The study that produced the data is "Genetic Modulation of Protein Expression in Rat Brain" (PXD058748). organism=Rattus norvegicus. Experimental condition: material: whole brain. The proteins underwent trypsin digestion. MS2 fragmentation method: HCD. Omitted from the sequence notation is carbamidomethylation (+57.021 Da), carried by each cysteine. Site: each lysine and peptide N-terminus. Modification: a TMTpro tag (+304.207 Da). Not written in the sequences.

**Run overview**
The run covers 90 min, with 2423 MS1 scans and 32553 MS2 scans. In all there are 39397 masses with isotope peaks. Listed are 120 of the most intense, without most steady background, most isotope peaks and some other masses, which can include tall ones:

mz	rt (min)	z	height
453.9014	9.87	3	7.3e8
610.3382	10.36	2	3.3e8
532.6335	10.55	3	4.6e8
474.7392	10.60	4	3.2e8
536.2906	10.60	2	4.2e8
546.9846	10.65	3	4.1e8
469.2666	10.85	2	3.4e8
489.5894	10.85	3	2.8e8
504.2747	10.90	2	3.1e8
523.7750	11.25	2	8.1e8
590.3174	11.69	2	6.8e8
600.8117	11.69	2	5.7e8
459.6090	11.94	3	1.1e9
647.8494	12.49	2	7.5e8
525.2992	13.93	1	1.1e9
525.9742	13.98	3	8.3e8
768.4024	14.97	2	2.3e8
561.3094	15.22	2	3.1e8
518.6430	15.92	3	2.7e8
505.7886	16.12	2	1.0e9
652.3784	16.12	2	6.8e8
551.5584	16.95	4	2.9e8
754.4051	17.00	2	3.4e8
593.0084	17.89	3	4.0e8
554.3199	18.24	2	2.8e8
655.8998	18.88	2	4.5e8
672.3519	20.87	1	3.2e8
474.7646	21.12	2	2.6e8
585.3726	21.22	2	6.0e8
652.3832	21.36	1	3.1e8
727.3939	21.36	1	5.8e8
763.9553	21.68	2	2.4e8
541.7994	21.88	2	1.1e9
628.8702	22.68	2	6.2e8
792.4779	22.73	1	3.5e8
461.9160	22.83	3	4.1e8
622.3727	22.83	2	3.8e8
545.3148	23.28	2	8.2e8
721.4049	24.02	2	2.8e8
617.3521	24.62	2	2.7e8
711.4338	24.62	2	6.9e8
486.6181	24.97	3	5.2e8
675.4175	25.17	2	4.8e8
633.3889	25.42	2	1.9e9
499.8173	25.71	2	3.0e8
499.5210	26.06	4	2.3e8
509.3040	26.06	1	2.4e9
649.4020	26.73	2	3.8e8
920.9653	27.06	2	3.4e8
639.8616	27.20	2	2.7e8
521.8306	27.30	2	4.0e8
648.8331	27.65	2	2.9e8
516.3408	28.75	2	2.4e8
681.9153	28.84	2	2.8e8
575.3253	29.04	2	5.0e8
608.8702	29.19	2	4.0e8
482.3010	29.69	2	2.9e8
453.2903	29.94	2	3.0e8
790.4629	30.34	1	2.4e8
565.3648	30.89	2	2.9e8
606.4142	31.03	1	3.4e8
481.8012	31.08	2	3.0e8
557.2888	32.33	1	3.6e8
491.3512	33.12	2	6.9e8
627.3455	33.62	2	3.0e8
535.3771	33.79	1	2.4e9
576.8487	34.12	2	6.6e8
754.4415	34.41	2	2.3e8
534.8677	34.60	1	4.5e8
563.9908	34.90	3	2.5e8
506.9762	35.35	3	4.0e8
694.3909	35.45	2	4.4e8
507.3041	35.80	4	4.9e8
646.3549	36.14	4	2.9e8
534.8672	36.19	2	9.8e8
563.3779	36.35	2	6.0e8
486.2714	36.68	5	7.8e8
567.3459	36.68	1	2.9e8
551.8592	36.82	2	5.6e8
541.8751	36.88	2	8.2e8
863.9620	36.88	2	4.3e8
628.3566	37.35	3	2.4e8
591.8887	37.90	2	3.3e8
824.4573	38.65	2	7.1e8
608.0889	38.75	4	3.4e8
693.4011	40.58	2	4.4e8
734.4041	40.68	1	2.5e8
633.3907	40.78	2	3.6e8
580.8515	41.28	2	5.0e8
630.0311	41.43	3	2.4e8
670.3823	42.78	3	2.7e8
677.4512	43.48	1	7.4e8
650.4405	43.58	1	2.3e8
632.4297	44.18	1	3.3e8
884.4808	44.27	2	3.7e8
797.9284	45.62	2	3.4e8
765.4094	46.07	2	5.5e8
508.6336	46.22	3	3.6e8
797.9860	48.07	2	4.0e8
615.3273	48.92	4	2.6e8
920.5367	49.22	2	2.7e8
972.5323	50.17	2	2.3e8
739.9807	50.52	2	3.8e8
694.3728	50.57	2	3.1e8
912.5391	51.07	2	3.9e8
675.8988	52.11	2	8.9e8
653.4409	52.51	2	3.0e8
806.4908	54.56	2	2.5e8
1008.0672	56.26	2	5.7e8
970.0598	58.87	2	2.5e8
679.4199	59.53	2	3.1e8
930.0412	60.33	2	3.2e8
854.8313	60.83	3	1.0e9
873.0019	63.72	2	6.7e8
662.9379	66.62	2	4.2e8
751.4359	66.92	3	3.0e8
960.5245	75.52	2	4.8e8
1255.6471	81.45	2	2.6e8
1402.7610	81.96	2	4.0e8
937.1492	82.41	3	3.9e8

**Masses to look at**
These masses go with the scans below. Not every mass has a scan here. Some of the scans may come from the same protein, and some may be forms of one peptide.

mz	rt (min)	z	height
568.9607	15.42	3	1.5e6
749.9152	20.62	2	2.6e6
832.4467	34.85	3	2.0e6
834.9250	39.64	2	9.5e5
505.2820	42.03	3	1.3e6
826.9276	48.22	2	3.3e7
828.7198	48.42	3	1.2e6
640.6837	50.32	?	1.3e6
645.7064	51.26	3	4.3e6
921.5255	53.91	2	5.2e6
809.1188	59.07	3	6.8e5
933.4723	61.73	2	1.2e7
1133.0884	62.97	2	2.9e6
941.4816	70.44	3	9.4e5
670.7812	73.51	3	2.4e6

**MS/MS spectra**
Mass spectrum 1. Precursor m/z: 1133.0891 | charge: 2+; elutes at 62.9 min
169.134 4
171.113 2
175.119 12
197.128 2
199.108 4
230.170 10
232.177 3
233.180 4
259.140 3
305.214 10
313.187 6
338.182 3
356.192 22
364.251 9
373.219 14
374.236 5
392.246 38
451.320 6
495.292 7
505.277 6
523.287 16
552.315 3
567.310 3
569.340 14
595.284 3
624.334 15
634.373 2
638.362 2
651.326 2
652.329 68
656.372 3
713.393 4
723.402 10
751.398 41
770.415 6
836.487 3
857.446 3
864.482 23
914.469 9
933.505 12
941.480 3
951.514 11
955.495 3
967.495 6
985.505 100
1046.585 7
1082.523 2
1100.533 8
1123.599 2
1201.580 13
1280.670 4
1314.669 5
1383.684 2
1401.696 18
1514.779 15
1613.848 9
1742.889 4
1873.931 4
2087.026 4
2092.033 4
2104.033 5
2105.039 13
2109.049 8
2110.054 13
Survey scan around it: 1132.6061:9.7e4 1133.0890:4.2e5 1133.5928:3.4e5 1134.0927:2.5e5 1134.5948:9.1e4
Proposed peptide: SMEVLSITDAGSGGSPVPTR, 99%
Fragment annotation: y(1) = 175.119 | y(3) = 373.219 | y(5) = 569.340 | y(6) = 656.372 | y(7) = 713.393 | y(8) = 770.415 | y(9) = 857.446 | y(10) = 914.469 | y(11) = 985.505 | y(12) = 1100.533 | y(13) = 1201.580 | y(14) = 1314.669 | y(15) = 1401.696 | y(16) = 1514.779 | y(17) = 1613.848 | y(18) = 1742.889 | y(19) = 1873.931 | b(1) = 392.246 | b(2) = 523.287 | b(3) = 652.329 | b(4) = 751.398 | b(5) = 864.482 | b(6) = 951.514 | b(9) = 1280.670 | y(2)-NH3 = 259.140 | y(3)-NH3 = 356.192 | y(5)-NH3 = 552.315 | y(6)-H2O = 638.362 | y(11)-H2O = 967.495 | y(12)-H2O = 1082.523 | y(15)-H2O = 1383.684 | b(2)-H2O = 505.277 | b(6)-H2O = 933.505 | b(7)-H2O = 1046.585 | a(1) = 364.251 | a(2) = 495.292 | a(3) = 624.334 | a(4) = 723.402 | a(5) = 836.487 | PV-CO internal = 169.134 | PT-CO internal = 171.113 | PV internal = 197.128 | PT internal = 199.108 | intact tag = 305.214

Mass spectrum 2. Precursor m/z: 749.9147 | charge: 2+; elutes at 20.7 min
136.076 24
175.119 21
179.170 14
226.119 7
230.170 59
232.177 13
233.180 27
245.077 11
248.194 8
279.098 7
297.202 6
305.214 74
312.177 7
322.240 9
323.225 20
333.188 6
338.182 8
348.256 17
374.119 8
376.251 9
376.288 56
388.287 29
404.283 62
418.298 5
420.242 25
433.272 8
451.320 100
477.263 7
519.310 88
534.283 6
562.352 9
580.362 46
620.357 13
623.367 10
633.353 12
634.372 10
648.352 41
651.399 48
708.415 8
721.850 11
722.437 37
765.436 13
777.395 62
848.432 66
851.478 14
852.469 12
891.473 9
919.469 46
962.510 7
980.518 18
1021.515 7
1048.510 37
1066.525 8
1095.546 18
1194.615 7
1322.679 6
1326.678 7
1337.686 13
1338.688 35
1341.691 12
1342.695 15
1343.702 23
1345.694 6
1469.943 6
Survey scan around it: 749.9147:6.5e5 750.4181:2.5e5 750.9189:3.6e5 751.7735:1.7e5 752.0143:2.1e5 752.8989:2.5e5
Proposed peptide: VDEEAAEK, 99%
Fragment annotation: y(1) = 451.320 | y(2) = 580.362 | y(3) = 651.399 | y(4) = 722.437 | y(5) = 851.478 | y(6) = 980.518 | y(7) = 1095.546 | b(1) = 404.283 | b(2) = 519.310 | b(3) = 648.352 | b(4) = 777.395 | b(5) = 848.432 | b(6) = 919.469 | b(7) = 1048.510 | y(2)-H2O = 562.352 | y(3)-NH3 = 634.372 | y(6)-H2O = 962.510 | a(1) = 376.288 | a(3) = 620.357 | a(6) = 891.473 | DE internal = 245.077 | DEE internal = 374.119 | intact tag = 305.214

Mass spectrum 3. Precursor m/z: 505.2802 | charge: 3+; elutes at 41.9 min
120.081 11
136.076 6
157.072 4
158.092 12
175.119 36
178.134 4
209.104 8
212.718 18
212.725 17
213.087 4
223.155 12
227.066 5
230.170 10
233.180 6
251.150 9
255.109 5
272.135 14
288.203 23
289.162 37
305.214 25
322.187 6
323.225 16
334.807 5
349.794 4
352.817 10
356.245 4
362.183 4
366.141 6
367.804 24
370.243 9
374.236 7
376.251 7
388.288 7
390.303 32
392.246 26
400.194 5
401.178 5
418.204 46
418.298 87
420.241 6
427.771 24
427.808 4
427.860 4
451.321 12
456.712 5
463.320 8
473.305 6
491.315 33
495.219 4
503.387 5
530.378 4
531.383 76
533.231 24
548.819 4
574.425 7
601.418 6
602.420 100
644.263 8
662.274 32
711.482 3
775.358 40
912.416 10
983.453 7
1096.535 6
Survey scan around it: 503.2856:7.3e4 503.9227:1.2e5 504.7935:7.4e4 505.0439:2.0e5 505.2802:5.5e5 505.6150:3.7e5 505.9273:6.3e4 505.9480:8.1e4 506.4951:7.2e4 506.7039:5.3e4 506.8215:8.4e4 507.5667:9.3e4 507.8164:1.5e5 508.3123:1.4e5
Proposed peptide: ILAHLEDENR, 99%
Fragment annotation: y(1) = 175.119 | y(2) = 289.162 | y(3) = 418.204 | y(4) = 533.231 | y(5) = 662.274 | y(6) = 775.358 | y(7) = 912.416 | y(7)^2 = 456.712 | y(8) = 983.453 | y(9) = 1096.535 | b(1) = 418.298 | b(2) = 531.383 | b(3) = 602.420 | b(4)^2 = 370.243 | b(7)^2 = 548.819 | y(1)-NH3 = 158.092 | y(2)-NH3 = 272.135 | y(3)-H2O = 400.194 | y(3)-NH3 = 401.178 | y(5)-H2O = 644.263 | a(1) = 390.303 | a(2) = 503.387 | a(3) = 574.425 | AH internal = 209.104 | HL-CO internal = 223.155 | HL internal = 251.150 | LAH internal = 322.187 | HLED internal = 495.219 | intact tag = 305.214

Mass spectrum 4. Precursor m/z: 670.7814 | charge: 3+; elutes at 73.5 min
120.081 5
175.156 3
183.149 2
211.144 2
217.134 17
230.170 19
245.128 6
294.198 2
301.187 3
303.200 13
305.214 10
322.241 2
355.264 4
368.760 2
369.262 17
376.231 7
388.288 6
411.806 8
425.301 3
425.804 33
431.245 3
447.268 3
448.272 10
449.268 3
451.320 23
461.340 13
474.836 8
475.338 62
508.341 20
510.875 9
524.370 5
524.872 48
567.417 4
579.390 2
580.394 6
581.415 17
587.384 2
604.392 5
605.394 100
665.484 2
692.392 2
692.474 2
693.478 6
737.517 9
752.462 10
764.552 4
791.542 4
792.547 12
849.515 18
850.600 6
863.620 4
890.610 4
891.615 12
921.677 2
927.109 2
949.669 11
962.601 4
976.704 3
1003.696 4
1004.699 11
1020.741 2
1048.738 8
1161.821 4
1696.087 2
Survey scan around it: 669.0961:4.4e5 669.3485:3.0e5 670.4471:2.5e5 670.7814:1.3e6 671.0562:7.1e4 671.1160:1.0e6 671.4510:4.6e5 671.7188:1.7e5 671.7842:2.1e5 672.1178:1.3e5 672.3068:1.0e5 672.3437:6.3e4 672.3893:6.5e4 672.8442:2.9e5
Proposed peptide: KLVVLPFPGK, 99%
Fragment annotation: y(1) = 451.320 | y(2) = 508.341 | y(3) = 605.394 | y(3)^2 = 303.200 | y(4) = 752.462 | y(5) = 849.515 | y(6) = 962.601 | b(1) = 737.517 | b(1)^2 = 369.262 | b(2) = 850.600 | b(2)^2 = 425.804 | b(3) = 949.669 | b(3)^2 = 475.338 | b(4) = 1048.738 | b(4)^2 = 524.872 | b(5) = 1161.821 | b(5)^2 = 581.415 | y(3)-H2O = 587.384 | a(3) = 921.677 | a(4) = 1020.741 | LP-CO internal = 183.149 | LP internal = 211.144 | PF-CO internal = 217.134 | PF internal = 245.128 | immonium F = 120.081 | intact tag = 305.214

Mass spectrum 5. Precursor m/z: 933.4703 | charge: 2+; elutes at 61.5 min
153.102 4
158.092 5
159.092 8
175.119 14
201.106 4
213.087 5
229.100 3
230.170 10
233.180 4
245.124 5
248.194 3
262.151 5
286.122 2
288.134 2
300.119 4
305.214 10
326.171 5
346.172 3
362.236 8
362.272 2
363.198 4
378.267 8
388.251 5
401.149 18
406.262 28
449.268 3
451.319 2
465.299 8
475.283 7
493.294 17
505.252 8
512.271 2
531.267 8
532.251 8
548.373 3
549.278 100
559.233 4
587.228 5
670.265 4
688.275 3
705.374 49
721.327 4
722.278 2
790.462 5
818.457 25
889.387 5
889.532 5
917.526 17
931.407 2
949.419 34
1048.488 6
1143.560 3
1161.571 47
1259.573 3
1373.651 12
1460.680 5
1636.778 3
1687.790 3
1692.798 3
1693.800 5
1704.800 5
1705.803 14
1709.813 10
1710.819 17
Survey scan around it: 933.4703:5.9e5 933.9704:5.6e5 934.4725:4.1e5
Proposed peptide: TSPDLVPMGDWTSR, 99%
Fragment annotation: y(1) = 175.119 | y(2) = 262.151 | y(3) = 363.198 | y(4) = 549.278 | y(6) = 721.327 | y(8) = 949.419 | y(9) = 1048.488 | y(10) = 1161.571 | y(12) = 1373.651 | y(13) = 1460.680 | b(1) = 406.262 | b(2) = 493.294 | b(4) = 705.374 | b(5) = 818.457 | b(6) = 917.526 | y(1)-NH3 = 158.092 | y(2)-NH3 = 245.124 | y(3)-NH3 = 346.172 | y(4)-H2O = 531.267 | y(4)-NH3 = 532.251 | y(8)-H2O = 931.407 | y(10)-H2O = 1143.560 | y(11)-NH3 = 1259.573 | b(2)-H2O = 475.283 | a(1) = 378.267 | a(2) = 465.299 | a(5) = 790.462 | a(6) = 889.532 | PM-CO internal = 201.106 | PD internal = 213.087 | PM internal = 229.100 | PMG internal = 286.122 | WT internal = 288.134 | SPD internal = 300.119 | PDL internal = 326.171 | PMGD internal = 401.149 | PMGDW internal = 587.228 | PMGDWT internal = 688.275 | immonium W = 159.092 | intact tag = 305.214

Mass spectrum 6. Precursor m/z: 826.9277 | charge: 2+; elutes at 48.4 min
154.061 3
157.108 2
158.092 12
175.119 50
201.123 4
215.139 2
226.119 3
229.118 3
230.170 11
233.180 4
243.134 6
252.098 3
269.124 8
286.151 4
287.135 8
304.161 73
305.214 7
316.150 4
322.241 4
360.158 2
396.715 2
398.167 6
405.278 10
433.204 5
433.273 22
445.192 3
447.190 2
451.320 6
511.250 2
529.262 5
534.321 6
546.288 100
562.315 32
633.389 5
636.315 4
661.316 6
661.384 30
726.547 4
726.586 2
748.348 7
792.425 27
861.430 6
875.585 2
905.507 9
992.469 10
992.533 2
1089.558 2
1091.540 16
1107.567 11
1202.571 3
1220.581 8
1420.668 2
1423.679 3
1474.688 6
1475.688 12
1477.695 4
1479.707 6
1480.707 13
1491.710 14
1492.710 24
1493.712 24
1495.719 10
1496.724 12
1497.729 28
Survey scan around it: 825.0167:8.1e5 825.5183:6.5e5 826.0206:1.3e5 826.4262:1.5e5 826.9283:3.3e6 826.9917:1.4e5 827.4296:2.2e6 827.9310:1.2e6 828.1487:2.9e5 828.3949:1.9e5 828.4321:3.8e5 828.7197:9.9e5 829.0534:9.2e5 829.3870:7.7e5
Proposed peptide: QEVMISDLEER, 99%
Fragment annotation: y(1) = 175.119 | y(2) = 304.161 | y(3) = 433.204 | y(4) = 546.288 | y(5) = 661.316 | y(6) = 748.348 | y(7) = 861.430 | y(8) = 992.469 | y(9) = 1091.540 | y(10) = 1220.581 | b(1) = 433.273 | b(2) = 562.315 | b(3) = 661.384 | b(4) = 792.425 | b(5) = 905.507 | b(6) = 992.533 | b(7) = 1107.567 | y(1)-H2O = 157.108 | y(1)-NH3 = 158.092 | y(2)-H2O = 286.151 | y(2)-NH3 = 287.135 | y(4)-NH3 = 529.262 | y(10)-H2O = 1202.571 | b(7)-H2O = 1089.558 | a(1) = 405.278 | a(2) = 534.321 | a(3) = 633.389 | IS internal = 201.123 | LE-CO internal = 215.139 | EV internal = 229.118 | LE internal = 243.134 | ISD internal = 316.150 | EVM internal = 360.158 | SDLE internal = 445.192 | MISD internal = 447.190 | intact tag = 305.214

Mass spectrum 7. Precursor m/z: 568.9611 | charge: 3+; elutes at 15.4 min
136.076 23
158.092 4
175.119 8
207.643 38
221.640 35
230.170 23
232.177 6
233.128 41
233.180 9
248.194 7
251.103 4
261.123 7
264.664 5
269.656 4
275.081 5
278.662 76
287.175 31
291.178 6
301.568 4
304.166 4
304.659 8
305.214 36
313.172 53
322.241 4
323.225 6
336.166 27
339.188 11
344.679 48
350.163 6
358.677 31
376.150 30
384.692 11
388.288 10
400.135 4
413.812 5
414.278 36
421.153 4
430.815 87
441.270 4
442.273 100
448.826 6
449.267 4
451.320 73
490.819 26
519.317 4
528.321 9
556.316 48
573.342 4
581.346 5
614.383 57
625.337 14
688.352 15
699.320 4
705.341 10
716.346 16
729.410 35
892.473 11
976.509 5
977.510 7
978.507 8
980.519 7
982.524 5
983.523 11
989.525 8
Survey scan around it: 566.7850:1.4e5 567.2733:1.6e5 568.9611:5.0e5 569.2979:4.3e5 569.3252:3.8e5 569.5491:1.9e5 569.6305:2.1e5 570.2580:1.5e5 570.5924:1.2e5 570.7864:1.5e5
Proposed peptide: HNCPYDYK, 99%
Fragment annotation: y(1) = 451.320 | y(2) = 614.383 | y(3) = 729.410 | y(4) = 892.473 | y(5) = 989.525 | b(1) = 442.273 | b(1)^2 = 221.640 | b(2) = 556.316 | b(2)^2 = 278.662 | b(3) = 716.346 | b(3)^2 = 358.677 | b(2)-H2O^2 = 269.656 | b(3)-NH3 = 699.320 | b(3)-NH3^2 = 350.163 | a(1) = 414.278 | a(2) = 528.321 | a(3) = 688.352 | PY-CO internal = 233.128 | PY internal = 261.123 | NC internal = 275.081 | PYD internal = 376.150 | CPY internal = 421.153 | immonium Y = 136.076 | intact tag = 305.214

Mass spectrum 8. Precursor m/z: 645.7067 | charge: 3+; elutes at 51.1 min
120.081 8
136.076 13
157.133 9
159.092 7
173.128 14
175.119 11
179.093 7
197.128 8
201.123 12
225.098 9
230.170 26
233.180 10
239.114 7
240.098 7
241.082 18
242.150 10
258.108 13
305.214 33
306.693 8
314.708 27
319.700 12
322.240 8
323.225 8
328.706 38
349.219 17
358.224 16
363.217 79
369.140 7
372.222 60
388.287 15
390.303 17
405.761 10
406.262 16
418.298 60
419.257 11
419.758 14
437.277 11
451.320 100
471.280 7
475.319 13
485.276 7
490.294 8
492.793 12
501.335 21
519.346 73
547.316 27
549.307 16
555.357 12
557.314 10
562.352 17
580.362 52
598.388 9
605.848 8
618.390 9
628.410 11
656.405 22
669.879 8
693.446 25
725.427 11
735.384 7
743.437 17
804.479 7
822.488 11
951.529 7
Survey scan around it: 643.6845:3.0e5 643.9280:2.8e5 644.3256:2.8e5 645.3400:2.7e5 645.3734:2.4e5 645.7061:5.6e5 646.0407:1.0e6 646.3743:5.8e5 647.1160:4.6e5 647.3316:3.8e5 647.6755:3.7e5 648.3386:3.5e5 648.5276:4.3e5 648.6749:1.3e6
Proposed peptide: LTHSLQEELEK, 99%
Fragment annotation: y(1) = 451.320 | y(2) = 580.362 | y(3) = 693.446 | y(4) = 822.488 | y(5) = 951.529 | b(1) = 418.298 | b(2) = 519.346 | b(3) = 656.405 | b(3)^2 = 328.706 | b(4) = 743.437 | b(4)^2 = 372.222 | b(6)^2 = 492.793 | b(7)^2 = 557.314 | y(2)-H2O = 562.352 | y(4)-H2O = 804.479 | b(2)-H2O = 501.335 | b(3)-H2O^2 = 319.700 | b(4)-H2O = 725.427 | b(4)-H2O^2 = 363.217 | b(5)-H2O^2 = 419.758 | a(1) = 390.303 | a(3) = 628.410 | SL-CO internal = 173.128 | SL internal = 201.123 | HS internal = 225.098 | TH internal = 239.114 | QE-H2O internal = 240.098 | LQ internal = 242.150 | QE internal = 258.108 | intact tag = 305.214

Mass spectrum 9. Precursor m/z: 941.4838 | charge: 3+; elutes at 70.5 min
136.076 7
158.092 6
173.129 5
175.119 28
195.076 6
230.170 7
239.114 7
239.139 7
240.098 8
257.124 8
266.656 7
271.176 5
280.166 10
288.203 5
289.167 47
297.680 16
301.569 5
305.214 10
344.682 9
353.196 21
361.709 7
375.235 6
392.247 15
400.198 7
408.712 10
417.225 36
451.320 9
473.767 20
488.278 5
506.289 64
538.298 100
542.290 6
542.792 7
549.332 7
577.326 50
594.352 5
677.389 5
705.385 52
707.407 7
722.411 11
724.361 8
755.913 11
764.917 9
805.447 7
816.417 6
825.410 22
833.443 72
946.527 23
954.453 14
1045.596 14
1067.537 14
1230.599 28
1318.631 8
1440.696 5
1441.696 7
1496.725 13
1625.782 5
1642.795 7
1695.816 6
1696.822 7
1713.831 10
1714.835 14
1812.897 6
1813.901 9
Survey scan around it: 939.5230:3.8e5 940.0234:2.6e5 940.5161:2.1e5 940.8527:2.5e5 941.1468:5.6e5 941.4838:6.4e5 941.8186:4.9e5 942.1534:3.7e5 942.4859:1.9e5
Proposed peptide: SNAQQIVAEM(+15.99)LSYLETADYSIR, 90%
Fragment annotation: y(1) = 175.119 | y(2) = 288.203 | y(3) = 375.235 | y(4) = 538.298 | y(6) = 724.361 | y(7) = 825.410 | y(8) = 954.453 | y(9) = 1067.537 | y(10) = 1230.599 | b(1) = 392.247 | b(2) = 506.289 | b(3) = 577.326 | b(4) = 705.385 | b(5) = 833.443 | b(6) = 946.527 | b(7) = 1045.596 | y(1)-NH3 = 158.092 | y(2)-NH3 = 271.176 | y(14)-CH4SO = 1642.795 | y(15)-CH4SO = 1713.831 | y(16)-CH4SO = 1812.897 | b(2)-H2O = 488.278 | b(5)-NH3 = 816.417 | a(3) = 549.332 | a(4) = 677.389 | a(5) = 805.447 | QQ internal = 257.124 | immonium Y = 136.076 | intact tag = 305.214 | y(15)-CH4SO M+1 = 1714.835 | y(16)-CH4SO M+1 = 1813.901

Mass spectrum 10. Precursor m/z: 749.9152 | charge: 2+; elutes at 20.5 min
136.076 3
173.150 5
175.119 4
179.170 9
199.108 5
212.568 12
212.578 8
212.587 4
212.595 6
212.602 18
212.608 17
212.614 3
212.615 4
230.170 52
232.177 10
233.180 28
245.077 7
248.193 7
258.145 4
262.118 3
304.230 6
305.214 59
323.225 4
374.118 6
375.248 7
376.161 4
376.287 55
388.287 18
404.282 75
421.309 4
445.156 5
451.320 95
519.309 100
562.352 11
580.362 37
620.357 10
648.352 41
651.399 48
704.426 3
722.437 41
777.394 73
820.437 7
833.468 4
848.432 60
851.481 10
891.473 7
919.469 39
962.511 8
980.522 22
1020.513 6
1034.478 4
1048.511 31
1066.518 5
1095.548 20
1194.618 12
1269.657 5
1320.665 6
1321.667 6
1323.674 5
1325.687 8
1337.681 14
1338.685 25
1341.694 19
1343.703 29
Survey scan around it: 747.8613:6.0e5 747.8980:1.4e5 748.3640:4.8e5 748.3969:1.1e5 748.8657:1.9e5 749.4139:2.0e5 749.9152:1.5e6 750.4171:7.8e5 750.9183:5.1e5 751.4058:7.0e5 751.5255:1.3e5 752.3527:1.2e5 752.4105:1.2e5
Same precursor as scan 2 and at about the same time. The peaks in common include that scan's b(7), y(1), y(2), y(3), y(4), y(5), y(6) and y(7).
Proposed peptide: VDEEAAEK, 99%
Fragment annotation: y(1) = 451.320 | y(2) = 580.362 | y(3) = 651.399 | y(4) = 722.437 | y(5) = 851.481 | y(6) = 980.522 | y(7) = 1095.548 | b(1) = 404.282 | b(2) = 519.309 | b(3) = 648.352 | b(4) = 777.394 | b(5) = 848.432 | b(6) = 919.469 | b(7) = 1048.511 | y(2)-H2O = 562.352 | y(4)-H2O = 704.426 | y(5)-H2O = 833.468 | y(6)-H2O = 962.511 | a(1) = 376.287 | a(3) = 620.357 | a(5) = 820.437 | a(6) = 891.473 | a(7) = 1020.513 | DE internal = 245.077 | DEE internal = 374.118 | DEEA internal = 445.156 | intact tag = 305.214

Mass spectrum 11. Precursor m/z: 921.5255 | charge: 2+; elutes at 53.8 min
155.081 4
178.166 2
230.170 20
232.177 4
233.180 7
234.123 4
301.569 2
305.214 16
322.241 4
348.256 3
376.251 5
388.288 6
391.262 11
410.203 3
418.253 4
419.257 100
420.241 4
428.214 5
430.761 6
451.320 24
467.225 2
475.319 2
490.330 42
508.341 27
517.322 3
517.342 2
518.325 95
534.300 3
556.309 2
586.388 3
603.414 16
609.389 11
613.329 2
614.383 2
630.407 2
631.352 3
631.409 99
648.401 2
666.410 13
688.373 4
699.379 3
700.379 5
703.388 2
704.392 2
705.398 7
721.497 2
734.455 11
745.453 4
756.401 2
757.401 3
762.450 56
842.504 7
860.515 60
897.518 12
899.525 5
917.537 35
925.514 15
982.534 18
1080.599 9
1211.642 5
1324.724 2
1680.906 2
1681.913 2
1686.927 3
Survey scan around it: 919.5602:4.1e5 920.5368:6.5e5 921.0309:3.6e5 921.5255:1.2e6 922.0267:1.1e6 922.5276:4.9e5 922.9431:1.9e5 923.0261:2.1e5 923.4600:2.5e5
Proposed peptide: NVLMYGPPGTGK, 99%
Fragment annotation: y(1) = 451.320 | y(2) = 508.341 | y(3) = 609.389 | y(4) = 666.410 | y(6) = 860.515 | y(6)^2 = 430.761 | y(7) = 917.537 | y(8) = 1080.599 | y(9) = 1211.642 | y(10) = 1324.724 | b(1) = 419.257 | b(2) = 518.325 | b(3) = 631.409 | b(4) = 762.450 | b(5) = 925.514 | b(6) = 982.534 | y(4)-H2O = 648.401 | y(5)-H2O = 745.453 | y(6)-H2O = 842.504 | y(7)-H2O = 899.525 | y(11)-H2O^2 = 703.388 | b(3)-NH3 = 614.383 | a(1) = 391.262 | a(2) = 490.330 | a(3) = 603.414 | a(4) = 734.455 | a(5) = 897.518 | GP internal = 155.081 | PPGTG internal = 410.203 | intact tag = 305.214

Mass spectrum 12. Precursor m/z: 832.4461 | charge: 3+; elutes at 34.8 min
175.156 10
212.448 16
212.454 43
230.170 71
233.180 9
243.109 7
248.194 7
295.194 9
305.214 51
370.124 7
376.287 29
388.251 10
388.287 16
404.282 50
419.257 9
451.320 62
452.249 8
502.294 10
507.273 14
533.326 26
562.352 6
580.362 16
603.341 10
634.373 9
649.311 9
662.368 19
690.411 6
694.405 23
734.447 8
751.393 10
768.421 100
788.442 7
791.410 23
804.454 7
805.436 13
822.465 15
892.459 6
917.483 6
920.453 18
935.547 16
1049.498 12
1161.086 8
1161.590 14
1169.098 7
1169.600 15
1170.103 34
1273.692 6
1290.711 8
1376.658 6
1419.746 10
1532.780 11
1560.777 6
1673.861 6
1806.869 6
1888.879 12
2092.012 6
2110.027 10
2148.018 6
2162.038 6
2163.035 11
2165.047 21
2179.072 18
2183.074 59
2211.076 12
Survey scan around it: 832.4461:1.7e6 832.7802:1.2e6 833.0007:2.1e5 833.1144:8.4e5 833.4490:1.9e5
Proposed peptide: VEEEEERNQILQNEK, 99%
Fragment annotation: y(1) = 451.320 | y(2) = 580.362 | y(3) = 694.405 | y(4) = 822.465 | y(5) = 935.547 | y(10)^2 = 788.442 | y(12)^2 = 917.483 | b(1) = 404.282 | b(2) = 533.326 | b(3) = 662.368 | b(4) = 791.410 | b(5) = 920.453 | b(6) = 1049.498 | b(10) = 1560.777 | b(11) = 1673.861 | y(2)-H2O = 562.352 | y(4)-H2O = 804.454 | y(4)-NH3 = 805.436 | b(12)-H2O^2 = 892.459 | a(1) = 376.287 | a(3) = 634.373 | a(10) = 1532.780 | intact tag = 305.214

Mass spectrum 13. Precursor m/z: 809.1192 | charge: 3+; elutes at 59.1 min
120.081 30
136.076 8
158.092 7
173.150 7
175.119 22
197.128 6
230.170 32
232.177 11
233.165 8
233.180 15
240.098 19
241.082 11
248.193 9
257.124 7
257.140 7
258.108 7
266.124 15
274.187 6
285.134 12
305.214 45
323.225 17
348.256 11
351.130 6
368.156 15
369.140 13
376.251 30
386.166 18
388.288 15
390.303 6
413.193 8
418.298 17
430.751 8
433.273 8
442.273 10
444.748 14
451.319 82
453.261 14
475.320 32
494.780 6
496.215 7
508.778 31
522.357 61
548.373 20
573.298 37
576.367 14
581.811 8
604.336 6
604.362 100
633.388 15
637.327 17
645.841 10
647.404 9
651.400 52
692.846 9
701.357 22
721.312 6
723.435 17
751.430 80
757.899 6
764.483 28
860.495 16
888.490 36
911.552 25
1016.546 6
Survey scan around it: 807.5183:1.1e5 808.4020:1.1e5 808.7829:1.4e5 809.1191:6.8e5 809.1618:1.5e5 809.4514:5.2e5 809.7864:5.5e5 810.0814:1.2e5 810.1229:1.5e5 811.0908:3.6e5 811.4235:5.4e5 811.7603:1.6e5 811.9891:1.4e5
Proposed peptide: AVEFHQEQQIFIEAK, 99%
Fragment annotation: y(1) = 451.319 | y(2) = 522.357 | y(3) = 651.400 | y(4) = 764.483 | y(5) = 911.552 | b(1) = 376.251 | b(2) = 475.320 | b(3) = 604.362 | b(4) = 751.430 | b(5) = 888.490 | b(5)^2 = 444.748 | b(6) = 1016.546 | b(6)^2 = 508.778 | b(7)^2 = 573.298 | b(8)^2 = 637.327 | b(9)^2 = 701.357 | b(10)^2 = 757.899 | y(3)-H2O = 633.388 | b(9)-NH3^2 = 692.846 | a(1) = 348.256 | a(3) = 576.367 | a(4) = 723.435 | a(5) = 860.495 | QE-H2O internal = 240.098 | QQ internal = 257.124 | FH-CO internal = 257.140 | QE internal = 258.108 | HQ internal = 266.124 | FH internal = 285.134 | QEQ-H2O internal = 368.156 | QEQ internal = 386.166 | FHQ internal = 413.193 | immonium F = 120.081 | intact tag = 305.214

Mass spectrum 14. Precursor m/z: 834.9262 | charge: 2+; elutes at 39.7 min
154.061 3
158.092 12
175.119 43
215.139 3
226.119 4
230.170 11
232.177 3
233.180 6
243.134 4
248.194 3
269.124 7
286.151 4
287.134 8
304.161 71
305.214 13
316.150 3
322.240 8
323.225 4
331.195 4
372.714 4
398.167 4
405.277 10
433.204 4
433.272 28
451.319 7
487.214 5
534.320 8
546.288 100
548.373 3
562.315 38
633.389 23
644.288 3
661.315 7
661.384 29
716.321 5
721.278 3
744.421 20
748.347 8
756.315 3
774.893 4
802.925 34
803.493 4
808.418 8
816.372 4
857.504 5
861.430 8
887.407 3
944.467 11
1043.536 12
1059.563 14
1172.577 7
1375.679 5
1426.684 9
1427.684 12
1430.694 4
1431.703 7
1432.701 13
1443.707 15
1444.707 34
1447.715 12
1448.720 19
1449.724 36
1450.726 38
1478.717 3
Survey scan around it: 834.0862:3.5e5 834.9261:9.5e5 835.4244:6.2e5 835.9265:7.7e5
Against scan 6, this peptide measures about 16.00 Da heavier. Shared peaks include scan 6's b(3), y(1), y(2), y(3), y(4), y(5), y(6) and y(7). Shifted by that mass: scan 6's b(4) to 808.418.
Proposed peptide: QEVM(+15.99)ISDLEER, 99%
Fragment annotation: y(1) = 175.119 | y(2) = 304.161 | y(3) = 433.204 | y(4) = 546.288 | y(5) = 661.315 | y(6) = 748.347 | y(7) = 861.430 | b(1) = 433.272 | b(2) = 562.315 | b(3) = 661.384 | b(4) = 808.418 | y(1)-NH3 = 158.092 | y(2)-H2O = 286.151 | y(2)-NH3 = 287.134 | y(5)-NH3 = 644.288 | y(8)-CH4SO = 944.467 | y(9)-CH4SO = 1043.536 | y(10)-CH4SO = 1172.577 | b(4)-CH4SO = 744.421 | b(5)-CH4SO = 857.504 | b(7)-CH4SO = 1059.563 | a(1) = 405.277 | a(2) = 534.320 | a(3) = 633.389 | prec-CH4SO^2 = 802.925 | LE-CO internal = 215.139 | LE internal = 243.134 | ISD internal = 316.150 | intact tag = 305.214

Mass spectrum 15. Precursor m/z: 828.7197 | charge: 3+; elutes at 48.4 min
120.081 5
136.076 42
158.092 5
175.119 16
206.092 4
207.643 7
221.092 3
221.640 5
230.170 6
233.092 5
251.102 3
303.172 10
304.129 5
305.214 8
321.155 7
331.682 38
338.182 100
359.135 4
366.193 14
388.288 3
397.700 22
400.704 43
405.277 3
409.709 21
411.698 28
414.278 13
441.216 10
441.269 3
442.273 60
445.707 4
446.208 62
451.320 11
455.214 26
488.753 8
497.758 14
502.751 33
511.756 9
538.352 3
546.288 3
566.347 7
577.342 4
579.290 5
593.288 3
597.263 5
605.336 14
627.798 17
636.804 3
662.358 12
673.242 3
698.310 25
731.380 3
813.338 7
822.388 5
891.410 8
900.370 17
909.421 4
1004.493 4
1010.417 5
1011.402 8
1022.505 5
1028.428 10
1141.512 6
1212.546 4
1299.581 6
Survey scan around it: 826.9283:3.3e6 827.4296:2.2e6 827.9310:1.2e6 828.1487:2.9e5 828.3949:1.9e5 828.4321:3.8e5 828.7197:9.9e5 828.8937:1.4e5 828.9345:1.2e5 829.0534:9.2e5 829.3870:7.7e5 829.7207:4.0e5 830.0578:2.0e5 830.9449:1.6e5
Proposed peptide: HYGCSLYSAIQSDTSGDYR, 99%
Fragment annotation: y(1) = 175.119 | y(2) = 338.182 | y(5) = 597.263 | y(6) = 698.310 | y(7) = 813.338 | y(8) = 900.370 | y(9) = 1028.428 | y(10) = 1141.512 | y(11) = 1212.546 | y(12) = 1299.581 | b(1) = 442.273 | b(1)^2 = 221.640 | b(2) = 605.336 | b(2)^2 = 303.172 | b(3) = 662.358 | b(3)^2 = 331.682 | b(4) = 822.388 | b(4)^2 = 411.698 | b(5) = 909.421 | b(5)^2 = 455.214 | b(6) = 1022.505 | b(6)^2 = 511.756 | b(7)^2 = 593.288 | b(8)^2 = 636.804 | y(1)-NH3 = 158.092 | y(2)-NH3 = 321.155 | y(9)-H2O = 1010.417 | y(9)-NH3 = 1011.402 | b(5)-H2O = 891.410 | b(5)-H2O^2 = 446.208 | b(6)-H2O = 1004.493 | b(6)-H2O^2 = 502.751 | b(8)-H2O^2 = 627.798 | a(1) = 414.278 | a(2) = 577.342 | YG internal = 221.092 | YS-H2O internal = 233.092 | YS internal = 251.102 | immonium Y = 136.076 | intact tag = 305.214

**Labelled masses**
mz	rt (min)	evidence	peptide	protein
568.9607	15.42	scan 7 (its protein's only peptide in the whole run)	HNCPYDYK	Zfand5 (rests on one peptide)
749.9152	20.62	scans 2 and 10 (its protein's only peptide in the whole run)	VDEEAAEK	Baz1b (rests on one peptide)
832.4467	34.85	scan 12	VEEEEERNQILQNEK	a variant or close relative of Myh10
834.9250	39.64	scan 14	QEVM(+15.99)ISDLEER	Myh10
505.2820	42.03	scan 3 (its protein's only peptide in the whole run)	ILAHLEDENR	Drp2 (rests on one peptide)
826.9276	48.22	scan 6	QEVMISDLEER	Myh10
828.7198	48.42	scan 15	HYGCSLYSAIQSDTSGDYR	Anxa3
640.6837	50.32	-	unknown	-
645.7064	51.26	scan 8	LTHSLQEELEK	Dst
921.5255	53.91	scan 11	NVLMYGPPGTGK	Atad3a
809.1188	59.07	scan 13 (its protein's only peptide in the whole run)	AVEFHQEQQIFIEAK	Nxph3 (rests on one peptide)
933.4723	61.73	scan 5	TSPDLVPMGDWTSR	Ap2a2
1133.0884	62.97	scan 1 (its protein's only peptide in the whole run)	SMEVLSITDAGSGGSPVPTR	Brsk1 (rests on one peptide)
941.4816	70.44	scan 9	SNAQQIVAEM(+15.99)LSYLETADYSIR	Ap2a2
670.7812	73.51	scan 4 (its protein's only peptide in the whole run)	KLVVLPFPGK	Fetub (rests on one peptide)

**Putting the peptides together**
- Scans 5 and 9: 2 peptides of AP-2 complex subunit alpha-2 (Ap2a2, P18484). These scans cover residues 178-191 and 399-420 of its 938 residues.
- Scans 6, 12 and 14: 2 peptides of Myosin-10 (Myh10, Q9JLT0) or of its close relatives.